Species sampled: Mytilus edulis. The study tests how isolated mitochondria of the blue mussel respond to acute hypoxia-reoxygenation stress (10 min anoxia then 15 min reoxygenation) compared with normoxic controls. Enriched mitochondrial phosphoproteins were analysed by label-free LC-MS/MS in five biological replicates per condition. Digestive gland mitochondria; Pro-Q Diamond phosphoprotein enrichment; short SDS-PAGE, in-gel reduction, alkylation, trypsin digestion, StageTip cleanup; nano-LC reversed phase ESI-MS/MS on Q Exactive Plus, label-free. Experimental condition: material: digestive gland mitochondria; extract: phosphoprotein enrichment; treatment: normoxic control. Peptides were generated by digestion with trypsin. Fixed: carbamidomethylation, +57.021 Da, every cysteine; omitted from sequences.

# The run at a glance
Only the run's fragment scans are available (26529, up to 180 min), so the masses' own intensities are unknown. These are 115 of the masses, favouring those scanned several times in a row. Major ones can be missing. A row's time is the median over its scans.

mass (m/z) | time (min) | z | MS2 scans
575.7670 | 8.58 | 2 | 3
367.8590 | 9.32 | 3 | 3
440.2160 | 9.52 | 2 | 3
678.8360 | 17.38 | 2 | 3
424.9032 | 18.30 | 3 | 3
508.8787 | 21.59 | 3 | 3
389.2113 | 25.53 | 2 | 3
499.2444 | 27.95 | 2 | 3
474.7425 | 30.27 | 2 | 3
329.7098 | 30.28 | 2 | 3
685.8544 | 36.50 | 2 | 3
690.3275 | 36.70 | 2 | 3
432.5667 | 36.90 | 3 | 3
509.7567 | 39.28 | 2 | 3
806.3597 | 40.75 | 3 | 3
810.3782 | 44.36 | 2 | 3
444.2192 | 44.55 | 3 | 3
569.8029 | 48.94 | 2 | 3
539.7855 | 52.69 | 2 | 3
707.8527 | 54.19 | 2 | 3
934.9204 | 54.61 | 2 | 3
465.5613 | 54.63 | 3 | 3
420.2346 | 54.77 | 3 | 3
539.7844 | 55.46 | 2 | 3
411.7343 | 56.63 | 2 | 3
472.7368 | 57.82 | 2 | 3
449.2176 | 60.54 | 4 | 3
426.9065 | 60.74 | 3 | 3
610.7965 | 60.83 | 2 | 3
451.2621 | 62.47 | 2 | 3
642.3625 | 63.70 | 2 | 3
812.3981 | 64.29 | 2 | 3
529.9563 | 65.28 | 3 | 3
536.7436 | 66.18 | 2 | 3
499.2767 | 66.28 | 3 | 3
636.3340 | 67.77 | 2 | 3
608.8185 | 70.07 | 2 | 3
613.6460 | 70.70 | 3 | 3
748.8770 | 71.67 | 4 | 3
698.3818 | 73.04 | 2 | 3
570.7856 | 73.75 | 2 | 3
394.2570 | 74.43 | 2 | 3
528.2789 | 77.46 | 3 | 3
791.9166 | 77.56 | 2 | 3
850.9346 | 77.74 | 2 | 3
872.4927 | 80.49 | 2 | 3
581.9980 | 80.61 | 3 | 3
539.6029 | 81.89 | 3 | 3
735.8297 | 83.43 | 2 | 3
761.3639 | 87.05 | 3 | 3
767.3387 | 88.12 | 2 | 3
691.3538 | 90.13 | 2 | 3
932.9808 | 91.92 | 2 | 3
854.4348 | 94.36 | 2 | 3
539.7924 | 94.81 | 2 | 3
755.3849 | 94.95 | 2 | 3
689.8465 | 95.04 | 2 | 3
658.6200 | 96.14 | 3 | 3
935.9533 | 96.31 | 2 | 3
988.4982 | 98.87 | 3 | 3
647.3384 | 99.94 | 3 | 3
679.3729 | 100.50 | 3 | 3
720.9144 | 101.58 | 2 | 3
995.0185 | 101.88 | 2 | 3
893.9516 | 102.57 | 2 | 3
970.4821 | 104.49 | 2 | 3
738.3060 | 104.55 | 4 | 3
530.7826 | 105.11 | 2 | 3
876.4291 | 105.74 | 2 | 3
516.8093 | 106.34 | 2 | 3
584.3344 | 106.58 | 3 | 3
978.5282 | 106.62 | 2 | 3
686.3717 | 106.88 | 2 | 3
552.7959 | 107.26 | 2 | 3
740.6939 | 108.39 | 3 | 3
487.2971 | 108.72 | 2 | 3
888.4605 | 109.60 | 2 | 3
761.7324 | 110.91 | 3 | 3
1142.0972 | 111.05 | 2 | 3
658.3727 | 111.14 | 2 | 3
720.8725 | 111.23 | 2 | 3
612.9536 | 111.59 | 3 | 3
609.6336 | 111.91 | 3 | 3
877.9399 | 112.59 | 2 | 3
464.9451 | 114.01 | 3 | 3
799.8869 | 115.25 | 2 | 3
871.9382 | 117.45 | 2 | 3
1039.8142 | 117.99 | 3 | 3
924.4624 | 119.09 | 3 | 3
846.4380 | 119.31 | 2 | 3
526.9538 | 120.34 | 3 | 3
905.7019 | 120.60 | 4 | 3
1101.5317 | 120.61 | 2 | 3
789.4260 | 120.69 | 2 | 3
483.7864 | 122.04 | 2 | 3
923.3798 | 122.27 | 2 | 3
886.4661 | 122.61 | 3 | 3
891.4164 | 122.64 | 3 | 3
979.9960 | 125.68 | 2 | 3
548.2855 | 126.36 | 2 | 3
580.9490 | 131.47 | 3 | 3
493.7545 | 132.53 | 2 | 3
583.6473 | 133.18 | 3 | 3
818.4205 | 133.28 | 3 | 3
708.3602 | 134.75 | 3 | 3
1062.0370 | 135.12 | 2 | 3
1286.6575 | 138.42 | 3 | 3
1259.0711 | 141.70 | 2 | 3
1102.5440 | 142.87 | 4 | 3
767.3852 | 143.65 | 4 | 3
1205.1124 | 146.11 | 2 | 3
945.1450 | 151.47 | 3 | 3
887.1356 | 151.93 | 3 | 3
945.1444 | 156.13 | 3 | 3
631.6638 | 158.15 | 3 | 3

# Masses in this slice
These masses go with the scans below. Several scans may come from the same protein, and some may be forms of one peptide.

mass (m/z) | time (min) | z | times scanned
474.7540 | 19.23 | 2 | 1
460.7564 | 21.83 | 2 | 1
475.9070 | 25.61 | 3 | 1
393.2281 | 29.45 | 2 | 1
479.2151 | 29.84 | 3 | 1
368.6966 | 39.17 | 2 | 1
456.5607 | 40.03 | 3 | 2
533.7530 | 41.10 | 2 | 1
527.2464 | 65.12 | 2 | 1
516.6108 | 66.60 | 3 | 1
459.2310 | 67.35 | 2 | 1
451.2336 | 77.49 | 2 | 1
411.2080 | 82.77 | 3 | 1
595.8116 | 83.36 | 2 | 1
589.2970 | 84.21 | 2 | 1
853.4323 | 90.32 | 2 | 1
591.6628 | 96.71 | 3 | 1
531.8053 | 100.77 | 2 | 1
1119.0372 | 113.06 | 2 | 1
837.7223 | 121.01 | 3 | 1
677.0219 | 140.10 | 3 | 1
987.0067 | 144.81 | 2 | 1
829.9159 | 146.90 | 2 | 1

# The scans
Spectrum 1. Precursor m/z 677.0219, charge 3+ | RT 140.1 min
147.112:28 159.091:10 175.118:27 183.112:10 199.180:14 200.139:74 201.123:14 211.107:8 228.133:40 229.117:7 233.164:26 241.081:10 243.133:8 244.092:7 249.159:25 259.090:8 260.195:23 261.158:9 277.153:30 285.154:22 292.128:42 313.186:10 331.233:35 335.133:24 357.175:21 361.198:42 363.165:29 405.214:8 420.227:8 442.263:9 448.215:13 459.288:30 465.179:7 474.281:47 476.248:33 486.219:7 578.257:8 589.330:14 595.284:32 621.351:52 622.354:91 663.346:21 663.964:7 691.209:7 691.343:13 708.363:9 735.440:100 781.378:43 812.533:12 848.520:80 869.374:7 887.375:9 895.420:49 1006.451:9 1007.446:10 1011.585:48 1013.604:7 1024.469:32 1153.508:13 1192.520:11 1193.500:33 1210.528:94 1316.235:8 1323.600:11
Plausible peptides:
1. NLEESTGSSLYLLYQAIK, very high, 99%
Source protein: PLXNA (MEDL_46096, A0A8S3TIR9)
Interpreted peaks: 147.112 y1; 260.195 y2; 331.233 y3; 459.288 y4; 622.354 y5; 735.440 y6; 848.520 y7; 1011.585 y8; 228.133 b2; 357.175 b3; 486.219 b4; 442.263 y4-NH3; 211.107 b2-NH3; 887.375 b9-H2O; 200.139 a2; 313.186 QAI internal; 363.165 YQA internal; 405.214 LYQ internal; 476.248 LYQA internal
Probable co-eluting peptide: IFYGNLLGEENCFLWR [z=3] - 175.118 y1; 261.158 b2; 361.198 y2; 474.281 y3; 595.284 b5; 621.351 y4; 781.378 y5; 895.420 y6; 1024.469 y7; 1153.508 y8; 1210.528 y9

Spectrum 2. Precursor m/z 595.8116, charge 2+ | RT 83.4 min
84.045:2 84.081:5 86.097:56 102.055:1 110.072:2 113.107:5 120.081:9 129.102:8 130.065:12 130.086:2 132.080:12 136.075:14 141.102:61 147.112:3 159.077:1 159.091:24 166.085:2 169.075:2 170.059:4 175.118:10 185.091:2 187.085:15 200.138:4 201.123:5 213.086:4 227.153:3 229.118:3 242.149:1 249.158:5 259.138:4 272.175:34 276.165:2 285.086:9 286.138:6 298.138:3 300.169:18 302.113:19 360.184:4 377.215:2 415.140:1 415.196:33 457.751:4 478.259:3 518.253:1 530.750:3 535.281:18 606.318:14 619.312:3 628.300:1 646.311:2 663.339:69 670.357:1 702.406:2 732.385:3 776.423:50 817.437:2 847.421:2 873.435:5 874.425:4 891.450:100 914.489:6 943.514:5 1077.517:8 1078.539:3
Plausible peptides:
1. LWDLGAGTTTR, very high, 99%
Source protein: Small ribosomal subunit protein RACK1 (MEDL_12380, A0A8S3QRJ7)
Interpreted peaks: 175.118 y1; 276.165 y2; 377.215 y3; 478.259 y4; 535.281 y5; 606.318 y6; 663.339 y7; 776.423 y8; 891.450 y9; 300.169 b2; 415.196 b3; 259.138 y2-NH3; 360.184 y3-NH3; 518.253 y5-NH3; 646.311 y7-NH3; 873.435 y9-H2O; 874.425 y9-NH3; 530.750 y10-NH3^2; 272.175 a2; 159.077 GT internal; 201.123 DL-CO internal; 229.118 DL internal; 242.149 LGA internal; 286.138 DLG internal; 302.113 WD internal; 86.097 immonium L/I; 159.091 immonium W

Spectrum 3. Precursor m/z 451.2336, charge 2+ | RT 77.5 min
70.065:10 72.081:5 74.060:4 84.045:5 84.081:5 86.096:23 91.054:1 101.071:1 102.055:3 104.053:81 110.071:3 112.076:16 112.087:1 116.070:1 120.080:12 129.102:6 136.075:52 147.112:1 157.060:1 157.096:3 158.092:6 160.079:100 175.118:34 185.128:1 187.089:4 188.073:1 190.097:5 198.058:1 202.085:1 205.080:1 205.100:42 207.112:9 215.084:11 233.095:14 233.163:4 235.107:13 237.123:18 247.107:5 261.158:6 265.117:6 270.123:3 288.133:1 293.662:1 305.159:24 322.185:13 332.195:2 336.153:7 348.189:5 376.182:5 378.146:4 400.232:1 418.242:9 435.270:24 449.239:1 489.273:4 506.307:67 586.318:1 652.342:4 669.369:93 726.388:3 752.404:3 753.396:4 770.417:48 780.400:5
Plausible peptides:
1. MTTVFFR, high, 90%
Source protein: Uncharacterized protein (MEDL_19660, A0A8S3R7P4)
Interpreted peaks: 175.118 y1; 322.185 y2; 669.369 y5; 770.417 y6; 233.095 b2; 158.092 y1-NH3; 305.159 y2-NH3; 652.342 y5-NH3; 752.404 y6-H2O; 753.396 y6-NH3; 215.084 b2-H2O; 205.100 a2; 348.189 TVF internal; 449.239 TTVF internal; 72.081 immonium V; 74.060 immonium T; 104.053 immonium M; 112.087 immonium R-NH3; 120.080 immonium F

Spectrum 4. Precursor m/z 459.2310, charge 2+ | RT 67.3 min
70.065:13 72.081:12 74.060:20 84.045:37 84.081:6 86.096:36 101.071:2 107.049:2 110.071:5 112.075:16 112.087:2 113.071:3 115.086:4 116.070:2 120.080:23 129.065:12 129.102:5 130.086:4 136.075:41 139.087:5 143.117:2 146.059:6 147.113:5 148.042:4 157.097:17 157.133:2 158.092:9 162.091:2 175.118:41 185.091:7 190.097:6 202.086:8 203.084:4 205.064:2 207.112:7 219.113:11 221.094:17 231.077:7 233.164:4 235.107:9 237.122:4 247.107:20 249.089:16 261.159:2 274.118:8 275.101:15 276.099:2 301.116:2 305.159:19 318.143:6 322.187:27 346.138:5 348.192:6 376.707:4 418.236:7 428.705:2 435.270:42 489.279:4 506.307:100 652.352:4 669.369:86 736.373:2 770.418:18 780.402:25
Relative to scan 3, the neutral mass is about 15.99 Da heavier. Shared peaks include that scan's y1, y2, y5 and y6. Moved by the same mass: scan 3's b2 to 249.089.
Plausible peptides:
1. M[Oxidation]TTVFFR, high, 95%
Source protein: Uncharacterized protein (MEDL_19660, A0A8S3R7P4)
Interpreted peaks: 175.118 y1; 322.187 y2; 669.369 y5; 770.418 y6; 249.089 b2; 158.092 y1-NH3; 305.159 y2-NH3; 376.707 y6-H2O^2; 185.091 b2-CH4SO; 231.077 b2-H2O; 221.094 a2; 348.192 TVF internal; 72.081 immonium V; 74.060 immonium T; 112.087 immonium R-NH3; 120.080 immonium F

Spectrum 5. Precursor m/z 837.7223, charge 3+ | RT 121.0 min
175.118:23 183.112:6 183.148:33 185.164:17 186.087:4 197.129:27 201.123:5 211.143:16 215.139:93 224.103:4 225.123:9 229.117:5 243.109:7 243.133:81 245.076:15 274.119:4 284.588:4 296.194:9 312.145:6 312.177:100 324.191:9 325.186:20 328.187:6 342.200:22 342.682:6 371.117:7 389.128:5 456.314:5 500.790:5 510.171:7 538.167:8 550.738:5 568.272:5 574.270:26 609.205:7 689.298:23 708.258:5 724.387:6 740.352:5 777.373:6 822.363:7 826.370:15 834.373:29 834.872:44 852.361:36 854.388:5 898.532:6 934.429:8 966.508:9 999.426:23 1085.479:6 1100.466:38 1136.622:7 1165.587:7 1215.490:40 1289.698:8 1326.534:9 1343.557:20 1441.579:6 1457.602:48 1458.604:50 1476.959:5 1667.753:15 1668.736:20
Plausible peptides:
1. ELVIDEGSPINQDTFYDFDHR at M+1, very high, 98%
Source protein: a variant or close relative of PLXNA (MEDL_46096, A0A8S3TIR9)
Interpreted peaks: 175.118 y1; 312.177 y2; 574.270 y4; 689.298 y5; 852.361 y6; 999.426 y7; 1100.466 y8; 550.738 y8^2; 1215.490 y9; 1343.557 y10; 1457.602 y11; 1667.753 y13; 834.373 y13^2; 243.133 b2; 342.200 b3; 1326.534 y10-NH3; 225.123 b2-H2O; 324.191 b3-H2O; 215.139 a2; 183.148 PI-CO internal; 201.123 ID-CO internal; 211.143 PI internal; 229.117 ID internal; 243.109 NQ internal; 245.076 DE internal; 325.186 PIN internal; 328.187 VID internal; 389.128 DEGS internal; 568.272 PINQD internal; 834.872 y13^2 M+1; 1458.604 y11 M+1

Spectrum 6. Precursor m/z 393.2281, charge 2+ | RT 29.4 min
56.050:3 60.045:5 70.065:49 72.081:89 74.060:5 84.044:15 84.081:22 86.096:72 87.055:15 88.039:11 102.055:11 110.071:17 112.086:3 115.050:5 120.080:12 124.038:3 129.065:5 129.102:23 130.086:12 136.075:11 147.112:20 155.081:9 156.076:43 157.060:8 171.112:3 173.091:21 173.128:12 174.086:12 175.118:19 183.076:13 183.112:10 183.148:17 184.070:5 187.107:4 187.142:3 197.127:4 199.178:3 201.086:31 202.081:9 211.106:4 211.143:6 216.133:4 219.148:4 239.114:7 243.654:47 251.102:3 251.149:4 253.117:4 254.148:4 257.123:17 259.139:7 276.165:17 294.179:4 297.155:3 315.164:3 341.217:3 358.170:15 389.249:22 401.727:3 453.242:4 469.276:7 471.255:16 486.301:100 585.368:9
Plausible peptides:
1. EAVPITR, very high, 99%
Source protein: PLXNA (MEDL_46096, A0A8S3TIR9)
Interpreted peaks: 175.118 y1; 276.165 y2; 389.249 y3; 486.301 y4; 243.654 y4^2; 585.368 y5; 201.086 b2; 259.139 y2-NH3; 469.276 y4-NH3; 183.076 b2-H2O; 102.055 a1; 173.091 a2; 171.112 AV internal; 183.148 PI-CO internal; 197.127 VP internal; 211.143 PI internal; 70.065 immonium P; 72.081 immonium V; 74.060 immonium T; 84.044 immonium E-H2O; 86.096 immonium L/I; 112.086 immonium R-NH3

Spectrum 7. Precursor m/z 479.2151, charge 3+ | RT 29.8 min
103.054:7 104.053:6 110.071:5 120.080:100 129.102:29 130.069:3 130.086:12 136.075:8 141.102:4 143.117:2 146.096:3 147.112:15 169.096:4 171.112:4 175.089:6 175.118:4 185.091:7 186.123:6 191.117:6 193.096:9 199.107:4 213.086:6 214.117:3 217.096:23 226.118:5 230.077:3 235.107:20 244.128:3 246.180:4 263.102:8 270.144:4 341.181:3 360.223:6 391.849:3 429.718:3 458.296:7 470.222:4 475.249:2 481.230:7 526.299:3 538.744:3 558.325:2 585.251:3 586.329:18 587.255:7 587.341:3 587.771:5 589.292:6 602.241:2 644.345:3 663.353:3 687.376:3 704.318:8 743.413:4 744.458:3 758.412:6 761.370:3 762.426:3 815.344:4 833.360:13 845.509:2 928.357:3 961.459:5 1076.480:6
Plausible peptides:
1. FDPDKEDNDNVK, very high, 99%
Source protein: PLXNA (MEDL_46096, A0A8S3TIR9)
Interpreted peaks: 147.112 y1; 246.180 y2; 360.223 y3; 475.249 y4; 589.292 y5; 704.318 y6; 833.360 y7; 961.459 y8; 481.230 y8^2; 1076.480 y9; 538.744 y9^2; 391.849 y10^3; 263.102 b2; 129.102 y1-H2O; 130.086 y1-NH3; 815.344 y7-H2O; 235.107 a2; 185.091 DP-CO internal; 186.123 NV-CO internal; 213.086 DP internal; 214.117 NV internal; 230.077 DN internal; 244.128 DK internal; 341.181 PDK internal; 470.222 PDKE internal; 585.251 PDKED internal; 120.080 immonium F

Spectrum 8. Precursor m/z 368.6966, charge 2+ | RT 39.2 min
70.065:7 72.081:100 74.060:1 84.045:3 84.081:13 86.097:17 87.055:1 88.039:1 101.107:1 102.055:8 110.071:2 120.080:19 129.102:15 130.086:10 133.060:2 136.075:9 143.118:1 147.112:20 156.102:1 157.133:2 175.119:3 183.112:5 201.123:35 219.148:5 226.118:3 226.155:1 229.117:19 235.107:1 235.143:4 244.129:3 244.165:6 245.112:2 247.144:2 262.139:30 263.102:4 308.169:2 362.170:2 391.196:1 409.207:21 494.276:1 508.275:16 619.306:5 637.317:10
Plausible peptides: none found

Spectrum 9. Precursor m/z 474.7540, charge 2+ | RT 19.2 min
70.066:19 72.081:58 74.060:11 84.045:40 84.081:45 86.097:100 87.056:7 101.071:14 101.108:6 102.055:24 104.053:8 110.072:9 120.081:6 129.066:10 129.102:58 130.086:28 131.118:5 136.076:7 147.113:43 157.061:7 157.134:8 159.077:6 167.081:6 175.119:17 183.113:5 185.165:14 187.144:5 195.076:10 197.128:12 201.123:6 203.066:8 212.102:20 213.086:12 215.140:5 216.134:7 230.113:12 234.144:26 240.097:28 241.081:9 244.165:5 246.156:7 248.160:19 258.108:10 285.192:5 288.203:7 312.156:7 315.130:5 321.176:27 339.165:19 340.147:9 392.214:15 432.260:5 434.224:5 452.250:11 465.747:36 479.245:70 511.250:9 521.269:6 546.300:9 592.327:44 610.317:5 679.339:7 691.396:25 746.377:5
Plausible peptides:
1. QEVISASSK, very high, 99%
Source protein: Small ribosomal subunit protein RACK1 (MEDL_12380, A0A8S3QRJ7)
Interpreted peaks: 147.113 y1; 234.144 y2; 321.176 y3; 392.214 y4; 479.245 y5; 592.327 y6; 691.396 y7; 258.108 b2; 129.102 y1-H2O; 130.086 y1-NH3; 216.134 y2-H2O; 240.097 b2-H2O; 241.081 b2-NH3; 339.165 b3-H2O; 340.147 b3-NH3; 452.250 b4-H2O; 610.317 b6-H2O; 101.071 a1; 230.113 a2; 465.747 parent-H2O^2; 159.077 SA internal; 183.113 IS-H2O internal; 201.123 IS internal; 72.081 immonium V; 84.045 immonium E-H2O; 84.081 immonium K-NH3; 86.097 immonium L/I; 101.108 immonium K; 102.055 immonium E

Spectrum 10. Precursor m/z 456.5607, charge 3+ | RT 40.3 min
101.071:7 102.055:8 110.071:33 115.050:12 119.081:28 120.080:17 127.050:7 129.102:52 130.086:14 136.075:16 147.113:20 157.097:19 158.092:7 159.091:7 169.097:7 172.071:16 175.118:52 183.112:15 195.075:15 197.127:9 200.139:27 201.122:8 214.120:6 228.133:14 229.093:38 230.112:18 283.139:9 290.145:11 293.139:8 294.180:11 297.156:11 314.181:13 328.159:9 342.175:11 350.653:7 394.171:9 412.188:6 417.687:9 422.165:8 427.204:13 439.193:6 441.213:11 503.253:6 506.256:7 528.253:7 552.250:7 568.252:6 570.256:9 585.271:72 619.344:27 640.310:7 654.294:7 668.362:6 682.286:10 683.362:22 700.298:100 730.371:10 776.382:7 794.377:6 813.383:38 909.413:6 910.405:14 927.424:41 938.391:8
Plausible peptides:
1. VGGNINLN[Deamidated]GTHDR, very high, 99%
Source protein: small monomeric GTPase (MEDL_33982, A0A8S3SG42)
Interpreted peaks: 175.118 y1; 290.145 y2; 427.204 y3; 528.253 y4; 585.271 y5; 293.139 y5^2; 700.298 y6; 350.653 y6^2; 813.383 y7; 927.424 y8; 157.097 b2; 214.120 b3; 328.159 b4; 158.092 y1-NH3; 682.286 y6-H2O; 909.413 y8-H2O; 910.405 y8-NH3; 129.102 a2; 115.050 GG internal; 172.071 GN internal; 200.139 NI-CO internal; 228.133 NI internal; 229.093 GGN internal; 342.175 NIN internal; 110.071 immonium H

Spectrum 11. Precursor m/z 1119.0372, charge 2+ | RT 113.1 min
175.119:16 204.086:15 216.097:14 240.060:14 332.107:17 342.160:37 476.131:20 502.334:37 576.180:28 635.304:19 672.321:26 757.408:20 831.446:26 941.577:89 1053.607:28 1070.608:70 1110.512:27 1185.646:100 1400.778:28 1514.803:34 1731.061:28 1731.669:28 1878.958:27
Plausible peptides:
1. TDDDEFNTLDEPVKDTILR at M+1, moderate, 75%
2. TDDDEFN[Deamidated]TLDEPVKDTILR, very low, 15%
The 1 Da shift has two readings: isotope or deamidation.
Source protein: Protein YIPF (MEDL_39269, A0A8S3SXK8)
Interpreted peaks (best match): 175.119 y1; 502.334 y4; 941.577 y8; 1070.608 y9; 1185.646 y10; 757.408 y13^2; 332.107 b3; 576.180 b5; 1053.607 y9-NH3; 216.097 NT internal

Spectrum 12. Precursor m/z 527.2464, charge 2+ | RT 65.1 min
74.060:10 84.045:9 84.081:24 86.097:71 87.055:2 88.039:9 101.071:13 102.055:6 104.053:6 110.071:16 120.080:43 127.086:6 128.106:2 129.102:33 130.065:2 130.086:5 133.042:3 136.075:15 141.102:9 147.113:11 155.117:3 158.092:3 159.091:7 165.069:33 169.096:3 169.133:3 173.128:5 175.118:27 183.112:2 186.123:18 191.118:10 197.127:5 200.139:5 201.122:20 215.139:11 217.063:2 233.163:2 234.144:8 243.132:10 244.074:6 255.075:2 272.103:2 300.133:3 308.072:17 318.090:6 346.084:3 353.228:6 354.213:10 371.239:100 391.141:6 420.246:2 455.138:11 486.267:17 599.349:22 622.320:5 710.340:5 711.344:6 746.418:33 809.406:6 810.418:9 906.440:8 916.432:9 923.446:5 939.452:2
Plausible peptides:
1. M[Oxidation]CFIDPVR, very high, 99%
Source protein: Zinc finger FYVE domain-containing protein 21 (MEDL_39114, A0A8S3SX17)
Interpreted peaks: 175.118 y1; 371.239 y3; 486.267 y4; 599.349 y5; 746.418 y6; 906.440 y7; 308.072 b2; 455.138 b3; 158.092 y1-NH3; 353.228 y3-H2O; 354.213 y3-NH3; 244.074 b2-CH4SO; 391.141 b3-CH4SO; 169.133 PV-CO internal; 197.127 PV internal; 86.097 immonium L/I; 88.039 immonium D; 104.053 immonium M; 120.080 immonium F; 133.042 immonium C(cam)

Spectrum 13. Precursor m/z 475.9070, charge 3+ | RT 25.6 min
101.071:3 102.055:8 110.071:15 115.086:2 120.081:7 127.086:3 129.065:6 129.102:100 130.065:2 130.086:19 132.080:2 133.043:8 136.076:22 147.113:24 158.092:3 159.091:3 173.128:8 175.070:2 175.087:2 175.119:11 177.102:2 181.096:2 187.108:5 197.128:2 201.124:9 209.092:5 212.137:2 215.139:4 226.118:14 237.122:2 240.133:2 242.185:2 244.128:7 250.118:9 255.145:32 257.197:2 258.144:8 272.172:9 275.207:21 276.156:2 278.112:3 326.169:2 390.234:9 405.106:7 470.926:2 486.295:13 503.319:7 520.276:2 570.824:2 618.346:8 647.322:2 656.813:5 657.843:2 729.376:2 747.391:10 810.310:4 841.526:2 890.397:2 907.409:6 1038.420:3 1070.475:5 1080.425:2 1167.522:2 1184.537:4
Plausible peptides:
1. IKNYCEDIDKK, very high, 99%
Source protein: Uncharacterized protein (MEDL_54543, A0A8S3U979)
Interpreted peaks: 147.113 y1; 275.207 y2; 390.234 y3; 503.319 y4; 618.346 y5; 747.391 y6; 907.409 y7; 1070.475 y8; 656.813 y10^2; 242.185 b2; 129.102 y1-H2O; 130.086 y1-NH3; 257.197 y2-H2O; 187.108 y3-NH3^2; 486.295 y4-NH3; 729.376 y6-H2O; 890.397 y7-NH3; 405.106 CED internal; 102.055 immonium E; 133.043 immonium C(cam); 136.076 immonium Y

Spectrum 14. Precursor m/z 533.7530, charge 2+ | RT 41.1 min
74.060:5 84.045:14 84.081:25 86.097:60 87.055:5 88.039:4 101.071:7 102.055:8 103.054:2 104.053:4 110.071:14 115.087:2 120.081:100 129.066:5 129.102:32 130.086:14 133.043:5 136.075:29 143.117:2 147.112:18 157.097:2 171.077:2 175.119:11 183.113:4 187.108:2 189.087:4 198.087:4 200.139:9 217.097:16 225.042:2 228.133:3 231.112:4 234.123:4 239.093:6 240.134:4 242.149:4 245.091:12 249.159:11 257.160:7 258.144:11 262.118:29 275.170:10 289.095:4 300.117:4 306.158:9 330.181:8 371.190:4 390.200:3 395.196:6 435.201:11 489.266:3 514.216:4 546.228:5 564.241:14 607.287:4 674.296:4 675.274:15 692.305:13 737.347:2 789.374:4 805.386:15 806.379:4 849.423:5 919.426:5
Plausible peptides:
1. FNIQECQK, very high, 99%
Source protein: PLXNA (MEDL_46096, A0A8S3TIR9)
Interpreted peaks: 147.112 y1; 275.170 y2; 435.201 y3; 564.241 y4; 692.305 y5; 805.386 y6; 919.426 y7; 262.118 b2; 129.102 y1-H2O; 130.086 y1-NH3; 257.160 y2-H2O; 258.144 y2-NH3; 546.228 y4-H2O; 674.296 y5-H2O; 675.274 y5-NH3; 245.091 b2-NH3; 234.123 a2; 200.139 NI-CO internal; 228.133 NI internal; 242.149 IQ internal; 289.095 CQ internal; 371.190 IQE internal; 84.045 immonium E-H2O; 84.081 immonium K-NH3; 86.097 immonium L/I; 87.055 immonium N; 101.071 immonium Q; 102.055 immonium E; 120.081 immonium F; 133.043 immonium C(cam)

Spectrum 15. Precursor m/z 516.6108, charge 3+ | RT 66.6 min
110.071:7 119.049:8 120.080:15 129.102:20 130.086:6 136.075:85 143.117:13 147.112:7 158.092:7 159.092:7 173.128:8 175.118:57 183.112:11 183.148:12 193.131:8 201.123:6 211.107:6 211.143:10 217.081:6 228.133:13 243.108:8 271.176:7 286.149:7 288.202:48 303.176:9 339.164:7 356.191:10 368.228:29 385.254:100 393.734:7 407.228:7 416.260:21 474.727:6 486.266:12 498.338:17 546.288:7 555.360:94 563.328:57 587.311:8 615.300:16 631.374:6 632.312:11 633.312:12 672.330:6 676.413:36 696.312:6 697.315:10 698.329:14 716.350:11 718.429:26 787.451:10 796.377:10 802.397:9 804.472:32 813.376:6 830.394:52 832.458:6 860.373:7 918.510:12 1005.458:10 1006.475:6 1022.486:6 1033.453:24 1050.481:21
Plausible peptides:
1. LTRDETNYGLPLR, very high, 99%
Source protein: Small ribosomal subunit protein RACK1 (MEDL_12380, A0A8S3QRJ7)
Interpreted peaks: 175.118 y1; 288.202 y2; 385.254 y3; 193.131 y3^2; 498.338 y4; 555.360 y5; 718.429 y6; 832.458 y7; 486.266 b4; 615.300 b5; 716.350 b6; 830.394 b7; 1050.481 b9; 158.092 y1-NH3; 271.176 y2-NH3; 368.228 y3-NH3; 813.376 b7-NH3; 1033.453 b9-NH3; 587.311 a5; 802.397 a7; 1022.486 a9; 183.148 LP-CO internal; 211.143 LP internal; 136.075 immonium Y

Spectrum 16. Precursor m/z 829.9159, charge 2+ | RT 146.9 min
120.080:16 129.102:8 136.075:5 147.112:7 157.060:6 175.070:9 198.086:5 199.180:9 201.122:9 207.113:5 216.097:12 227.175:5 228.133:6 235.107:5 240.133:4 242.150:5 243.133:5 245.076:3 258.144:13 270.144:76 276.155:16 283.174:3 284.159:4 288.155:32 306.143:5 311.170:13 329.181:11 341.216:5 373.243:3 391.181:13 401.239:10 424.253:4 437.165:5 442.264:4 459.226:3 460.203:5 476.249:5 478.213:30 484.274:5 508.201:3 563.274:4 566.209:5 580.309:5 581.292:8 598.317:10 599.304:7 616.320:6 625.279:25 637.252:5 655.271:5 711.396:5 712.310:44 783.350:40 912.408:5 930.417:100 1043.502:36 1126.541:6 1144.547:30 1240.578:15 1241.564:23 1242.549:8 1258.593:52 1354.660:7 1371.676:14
Plausible peptides:
1. SSLLNTIFASFSDEK, very high, 99%
Source protein: Uncharacterized protein (MEDL_54543, A0A8S3U979)
Interpreted peaks: 147.112 y1; 276.155 y2; 391.181 y3; 478.213 y4; 625.279 y5; 712.310 y6; 783.350 y7; 930.417 y8; 1043.502 y9; 1144.547 y10; 1258.593 y11; 1371.676 y12; 175.070 b2; 288.155 b3; 401.239 b4; 129.102 y1-H2O; 258.144 y2-H2O; 460.203 y4-H2O; 912.408 y8-H2O; 1126.541 y10-H2O; 1240.578 y11-H2O; 1241.564 y11-NH3; 1354.660 y12-NH3; 157.060 b2-H2O; 270.144 b3-H2O; 598.317 b6-H2O; 599.304 b6-NH3; 711.396 b7-H2O; 373.243 a4; 198.086 NT-H2O internal; 199.180 LL-CO internal; 201.122 SL internal; 207.113 SF-CO internal; 216.097 NT internal; 227.175 LL internal; 228.133 LN internal; 235.107 SF internal; 245.076 DE internal; 306.143 FAS internal; 311.170 LNT-H2O internal; 329.181 LNT internal; 341.216 LLN internal; 437.165 SFSD internal; 442.264 LLNT internal; 476.249 NTIF internal; 120.080 immonium F

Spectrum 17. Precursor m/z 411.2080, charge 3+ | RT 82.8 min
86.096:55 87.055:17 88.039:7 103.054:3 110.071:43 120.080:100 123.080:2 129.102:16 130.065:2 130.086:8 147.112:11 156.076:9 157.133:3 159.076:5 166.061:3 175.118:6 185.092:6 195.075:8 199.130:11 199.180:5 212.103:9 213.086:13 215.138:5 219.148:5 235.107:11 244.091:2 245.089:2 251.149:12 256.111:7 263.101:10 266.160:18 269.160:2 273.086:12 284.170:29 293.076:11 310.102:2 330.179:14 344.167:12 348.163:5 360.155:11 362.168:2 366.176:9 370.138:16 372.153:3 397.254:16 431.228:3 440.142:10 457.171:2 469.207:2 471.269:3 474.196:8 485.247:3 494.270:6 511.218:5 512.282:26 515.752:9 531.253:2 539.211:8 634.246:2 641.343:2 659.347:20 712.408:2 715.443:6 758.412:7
Plausible peptides:
1. NPDFVFDIHK, very high, 99%
Source protein: PLXNA (MEDL_46096, A0A8S3TIR9)
Interpreted peaks: 147.112 y1; 284.170 y2; 397.254 y3; 199.130 y3^2; 512.282 y4; 659.347 y5; 330.179 y5^2; 758.412 y6; 212.103 b2; 474.196 b4; 129.102 y1-H2O; 130.086 y1-NH3; 266.160 y2-H2O; 494.270 y4-H2O; 641.343 y5-H2O; 195.075 b2-NH3; 310.102 b3-NH3; 457.171 b4-NH3; 87.055 a1; 185.092 PD-CO internal; 213.086 PD internal; 235.107 DF-CO internal; 251.149 IH internal; 263.101 DF internal; 360.155 PDF internal; 362.168 DFV internal; 366.176 DIH internal; 86.096 immonium L/I; 88.039 immonium D; 110.071 immonium H; 120.080 immonium F

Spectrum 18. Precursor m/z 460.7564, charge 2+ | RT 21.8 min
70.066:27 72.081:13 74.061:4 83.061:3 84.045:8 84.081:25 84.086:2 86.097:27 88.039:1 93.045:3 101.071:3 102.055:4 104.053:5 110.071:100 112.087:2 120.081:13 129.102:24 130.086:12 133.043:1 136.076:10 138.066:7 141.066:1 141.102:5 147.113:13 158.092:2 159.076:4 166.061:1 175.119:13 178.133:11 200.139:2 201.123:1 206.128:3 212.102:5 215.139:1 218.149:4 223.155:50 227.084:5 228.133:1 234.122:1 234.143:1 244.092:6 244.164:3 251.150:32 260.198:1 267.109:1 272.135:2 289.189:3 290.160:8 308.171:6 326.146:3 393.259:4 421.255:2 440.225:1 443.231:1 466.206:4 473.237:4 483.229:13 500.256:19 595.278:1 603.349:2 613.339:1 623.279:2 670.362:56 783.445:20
Plausible peptides:
1. HLGIPNNR, very high, 99%
Source protein: Uncharacterized protein (MEDL_54543, A0A8S3U979)
Interpreted peaks: 175.119 y1; 500.256 y4; 613.339 y5; 670.362 y6; 783.445 y7; 251.150 b2; 308.171 b3; 421.255 b4; 158.092 y1-NH3; 272.135 y2-NH3; 483.229 y4-NH3; 290.160 b3-H2O; 223.155 a2; 393.259 a4; 212.102 PN internal; 326.146 PNN internal; 70.066 immonium P; 86.097 immonium L/I; 110.071 immonium H; 112.087 immonium R-NH3

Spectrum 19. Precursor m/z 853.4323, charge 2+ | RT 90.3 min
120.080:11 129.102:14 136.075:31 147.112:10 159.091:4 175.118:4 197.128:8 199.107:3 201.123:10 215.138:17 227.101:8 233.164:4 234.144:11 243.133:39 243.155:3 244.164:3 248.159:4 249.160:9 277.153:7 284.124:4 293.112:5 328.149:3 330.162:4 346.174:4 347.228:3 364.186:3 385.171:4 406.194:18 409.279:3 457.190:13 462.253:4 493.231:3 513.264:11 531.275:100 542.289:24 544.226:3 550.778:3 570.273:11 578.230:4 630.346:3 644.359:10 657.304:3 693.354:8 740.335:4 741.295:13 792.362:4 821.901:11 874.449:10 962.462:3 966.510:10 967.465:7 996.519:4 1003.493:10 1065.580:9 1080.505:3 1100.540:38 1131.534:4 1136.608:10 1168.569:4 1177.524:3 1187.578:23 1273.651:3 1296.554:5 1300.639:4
Plausible peptides: no reliable match

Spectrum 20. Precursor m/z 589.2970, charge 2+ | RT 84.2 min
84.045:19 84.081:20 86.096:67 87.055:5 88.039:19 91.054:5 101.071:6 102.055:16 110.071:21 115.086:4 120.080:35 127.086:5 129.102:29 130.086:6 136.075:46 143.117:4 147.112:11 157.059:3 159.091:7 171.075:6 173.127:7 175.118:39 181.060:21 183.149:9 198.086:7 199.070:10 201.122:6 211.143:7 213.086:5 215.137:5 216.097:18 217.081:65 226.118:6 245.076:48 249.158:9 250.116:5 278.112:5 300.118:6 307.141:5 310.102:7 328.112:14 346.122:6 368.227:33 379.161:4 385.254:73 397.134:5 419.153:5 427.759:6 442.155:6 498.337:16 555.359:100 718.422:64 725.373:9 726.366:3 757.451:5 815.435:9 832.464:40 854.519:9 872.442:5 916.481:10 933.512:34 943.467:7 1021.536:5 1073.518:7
Against scan 15, the neutral mass is about 370.23 Da lighter. The peaks in common include scan 15's y1, y3, y4, y5, y6 and y7. Moved by the same mass: scan 15's b5 to 245.076 (b2 here), b6 to 346.122 (b3 here).
Plausible peptides:
1. DETNYGLPLR, very high, 99%
Source protein: Small ribosomal subunit protein RACK1 (MEDL_12380, A0A8S3QRJ7)
Interpreted peaks: 175.118 y1; 385.254 y3; 498.337 y4; 555.359 y5; 718.422 y6; 832.464 y7; 933.512 y8; 245.076 b2; 346.122 b3; 368.227 y3-NH3; 815.435 y7-NH3; 916.481 y8-NH3; 328.112 b3-H2O; 442.155 b4-H2O; 88.039 a1; 217.081 a2; 183.149 LP-CO internal; 198.086 TN-H2O internal; 211.143 LP internal; 216.097 TN internal; 250.116 NY-CO internal; 278.112 NY internal; 379.161 TNY internal; 84.045 immonium E-H2O; 86.096 immonium L/I; 87.055 immonium N; 102.055 immonium E; 136.075 immonium Y

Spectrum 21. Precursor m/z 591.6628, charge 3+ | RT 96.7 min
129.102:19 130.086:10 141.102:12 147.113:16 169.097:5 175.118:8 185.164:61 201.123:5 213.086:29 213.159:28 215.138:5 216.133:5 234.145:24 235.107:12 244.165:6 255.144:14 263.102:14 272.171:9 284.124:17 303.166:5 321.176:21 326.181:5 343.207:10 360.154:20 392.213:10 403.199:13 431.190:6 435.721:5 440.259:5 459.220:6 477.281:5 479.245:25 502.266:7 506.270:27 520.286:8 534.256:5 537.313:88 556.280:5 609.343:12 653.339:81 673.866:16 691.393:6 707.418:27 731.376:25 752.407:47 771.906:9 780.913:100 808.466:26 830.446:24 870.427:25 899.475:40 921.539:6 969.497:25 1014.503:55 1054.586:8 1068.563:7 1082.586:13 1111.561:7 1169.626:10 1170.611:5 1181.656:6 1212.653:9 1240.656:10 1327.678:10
Compared with scan 9, this peptide measures about 824.47 Da heavier. The peaks in common include scan 9's y1, y2, y3, y4, y5 and y7. Shifted by that mass: scan 9's b2 to 1082.586 (b9 here).
Plausible peptides:
1. IVVDELRQEVISASSK, very high, 99%
Source protein: Small ribosomal subunit protein RACK1 (MEDL_12380, A0A8S3QRJ7)
Interpreted peaks: 147.113 y1; 234.145 y2; 321.176 y3; 392.213 y4; 479.245 y5; 691.393 y7; 609.343 y11^2; 673.866 y12^2; 731.376 y13^2; 780.913 y14^2; 830.446 y15^2; 213.159 b2; 1082.586 b9; 1181.656 b10; 129.102 y1-H2O; 130.086 y1-NH3; 216.133 y2-H2O; 303.166 y3-H2O; 771.906 y14-H2O^2; 185.164 a2; 1054.586 a9
Probable co-eluting peptide: APDFVFYAPR [z=2] - 169.097 b2; 175.118 y1; 272.171 y2; 284.124 b3; 343.207 y3; 431.190 b4; 506.270 y4; 653.339 y5; 752.407 y6; 899.475 y7; 1014.503 y8; 1111.561 y9

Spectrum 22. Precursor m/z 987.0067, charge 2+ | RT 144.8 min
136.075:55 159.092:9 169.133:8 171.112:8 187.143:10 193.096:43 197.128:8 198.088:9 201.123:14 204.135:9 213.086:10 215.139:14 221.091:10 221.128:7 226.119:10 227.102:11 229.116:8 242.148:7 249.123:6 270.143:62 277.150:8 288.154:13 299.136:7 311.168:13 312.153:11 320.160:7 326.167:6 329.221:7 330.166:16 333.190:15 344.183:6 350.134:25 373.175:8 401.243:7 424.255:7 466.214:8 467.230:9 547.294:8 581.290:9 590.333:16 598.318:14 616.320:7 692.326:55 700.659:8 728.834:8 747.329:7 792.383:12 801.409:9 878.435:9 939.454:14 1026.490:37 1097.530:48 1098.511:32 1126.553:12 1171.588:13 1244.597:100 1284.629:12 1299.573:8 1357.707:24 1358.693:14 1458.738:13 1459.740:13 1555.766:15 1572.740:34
Relative to scan 16, this peptide measures about 314.18 Da heavier. Recurring here: scan 16's b3 and b4. Moved by the same mass: scan 16's y2 to 590.333 (y4 here), y4 to 792.383 (y6 here), y5 to 939.454 (y7 here), y6 to 1026.490 (y8 here), y7 to 1097.530 (y9 here).
Plausible peptides:
1. SSLLNTIFASFSDEKWK, very high, 99%
Source protein: Uncharacterized protein (MEDL_54543, A0A8S3U979)
Interpreted peaks: 333.190 y2; 590.333 y4; 792.383 y6; 939.454 y7; 1026.490 y8; 1097.530 y9; 1244.597 y10; 1458.738 y12; 1572.740 y13; 288.154 b3; 401.243 b4; 616.320 b6; 1555.766 y13-NH3; 270.143 b3-H2O; 598.318 b6-H2O; 350.134 FSD internal; 159.092 immonium W; 1459.740 y12 M+1

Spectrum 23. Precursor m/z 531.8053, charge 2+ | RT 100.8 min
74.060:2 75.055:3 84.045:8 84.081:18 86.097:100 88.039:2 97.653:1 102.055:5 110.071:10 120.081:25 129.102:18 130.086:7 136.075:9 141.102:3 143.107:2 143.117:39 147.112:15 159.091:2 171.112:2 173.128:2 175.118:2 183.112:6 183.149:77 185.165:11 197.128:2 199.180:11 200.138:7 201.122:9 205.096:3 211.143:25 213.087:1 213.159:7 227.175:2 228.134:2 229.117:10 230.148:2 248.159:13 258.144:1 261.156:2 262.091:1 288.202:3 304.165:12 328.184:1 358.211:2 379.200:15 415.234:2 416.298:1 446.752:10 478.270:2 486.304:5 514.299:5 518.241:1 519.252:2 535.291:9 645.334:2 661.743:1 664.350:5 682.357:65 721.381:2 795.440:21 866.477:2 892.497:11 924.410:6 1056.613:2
Plausible peptides:
1. GIPIFGVMTK, very high, 99%
Source protein: Uncharacterized protein (MEDL_54543, A0A8S3U979)
Interpreted peaks: 147.112 y1; 248.159 y2; 379.200 y3; 478.270 y4; 535.291 y5; 682.357 y6; 795.440 y7; 892.497 y8; 446.752 y8^2; 171.112 b2; 129.102 y1-H2O; 130.086 y1-NH3; 230.148 y2-H2O; 664.350 y6-H2O; 143.117 a2; 183.149 IP-CO internal; 205.096 FG internal; 211.143 IP internal; 304.165 FGV internal; 358.211 PIF internal; 415.234 PIFG internal; 514.299 PIFGV internal; 74.060 immonium T; 84.081 immonium K-NH3; 86.097 immonium L/I; 120.081 immonium F

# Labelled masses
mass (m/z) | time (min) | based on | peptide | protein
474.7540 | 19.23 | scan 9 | QEVISASSK | Small ribosomal subunit protein RACK1 (A0A8S3QRJ7)
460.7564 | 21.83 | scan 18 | HLGIPNNR | Uncharacterized protein (A0A8S3U979)
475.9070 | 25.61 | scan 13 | IKNYCEDIDKK | Uncharacterized protein (A0A8S3U979)
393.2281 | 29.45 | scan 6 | EAVPITR | PLXNA (A0A8S3TIR9)
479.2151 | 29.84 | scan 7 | FDPDKEDNDNVK | PLXNA (A0A8S3TIR9)
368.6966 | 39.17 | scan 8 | unknown | -
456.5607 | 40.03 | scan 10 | VGGNINLN[Deamidated]GTHDR | small monomeric GTPase (A0A8S3SG42)
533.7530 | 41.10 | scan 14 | FNIQECQK | PLXNA (A0A8S3TIR9)
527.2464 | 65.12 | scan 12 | M[Oxidation]CFIDPVR | Zinc finger FYVE domain-containing protein 21 (A0A8S3SX17)
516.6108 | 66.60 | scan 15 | LTRDETNYGLPLR | Small ribosomal subunit protein RACK1 (A0A8S3QRJ7)
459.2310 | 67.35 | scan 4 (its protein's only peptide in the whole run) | M[Oxidation]TTVFFR | Uncharacterized protein (A0A8S3R7P4) (rests on one peptide)
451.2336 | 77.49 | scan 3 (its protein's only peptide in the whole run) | MTTVFFR | Uncharacterized protein (A0A8S3R7P4) (rests on one peptide)
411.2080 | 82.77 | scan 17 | NPDFVFDIHK | PLXNA (A0A8S3TIR9)
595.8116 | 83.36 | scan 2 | LWDLGAGTTTR | Small ribosomal subunit protein RACK1 (A0A8S3QRJ7)
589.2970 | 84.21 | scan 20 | DETNYGLPLR | Small ribosomal subunit protein RACK1 (A0A8S3QRJ7)
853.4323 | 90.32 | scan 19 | unknown | -
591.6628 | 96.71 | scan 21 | IVVDELRQEVISASSK | Small ribosomal subunit protein RACK1 (A0A8S3QRJ7)
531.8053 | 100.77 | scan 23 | GIPIFGVMTK | Uncharacterized protein (A0A8S3U979)
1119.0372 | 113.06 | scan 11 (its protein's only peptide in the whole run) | TDDDEFNTLDEPVKDTILR at M+1 (uncertain) | Protein YIPF (A0A8S3SXK8) (rests on one peptide)
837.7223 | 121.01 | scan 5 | ELVIDEGSPINQDTFYDFDHR at M+1 | a variant or close relative of PLXNA (A0A8S3TIR9)
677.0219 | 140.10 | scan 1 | NLEESTGSSLYLLYQAIK | PLXNA (A0A8S3TIR9)
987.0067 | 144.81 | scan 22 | SSLLNTIFASFSDEKWK | Uncharacterized protein (A0A8S3U979)
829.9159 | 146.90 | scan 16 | SSLLNTIFASFSDEK | Uncharacterized protein (A0A8S3U979)

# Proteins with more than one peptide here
- Scans 1, 5, 6, 7, 14 and 17: 6 peptides of PLXNA (MEDL_46096, A0A8S3TIR9) or of its close relatives.
- Scans 2, 9, 15, 20 and 21: 5 peptides of Small ribosomal subunit protein RACK1 (MEDL_12380, A0A8S3QRJ7). These scans cover residues 4-16, 48-58 and 176-191 of its 206 residues.
- Scans 13, 16, 18, 22 and 23: 5 peptides of Uncharacterized protein (MEDL_54543, A0A8S3U979). These scans cover residues 150-166, 304-313, 335-342 and 346-356 of its 526 residues.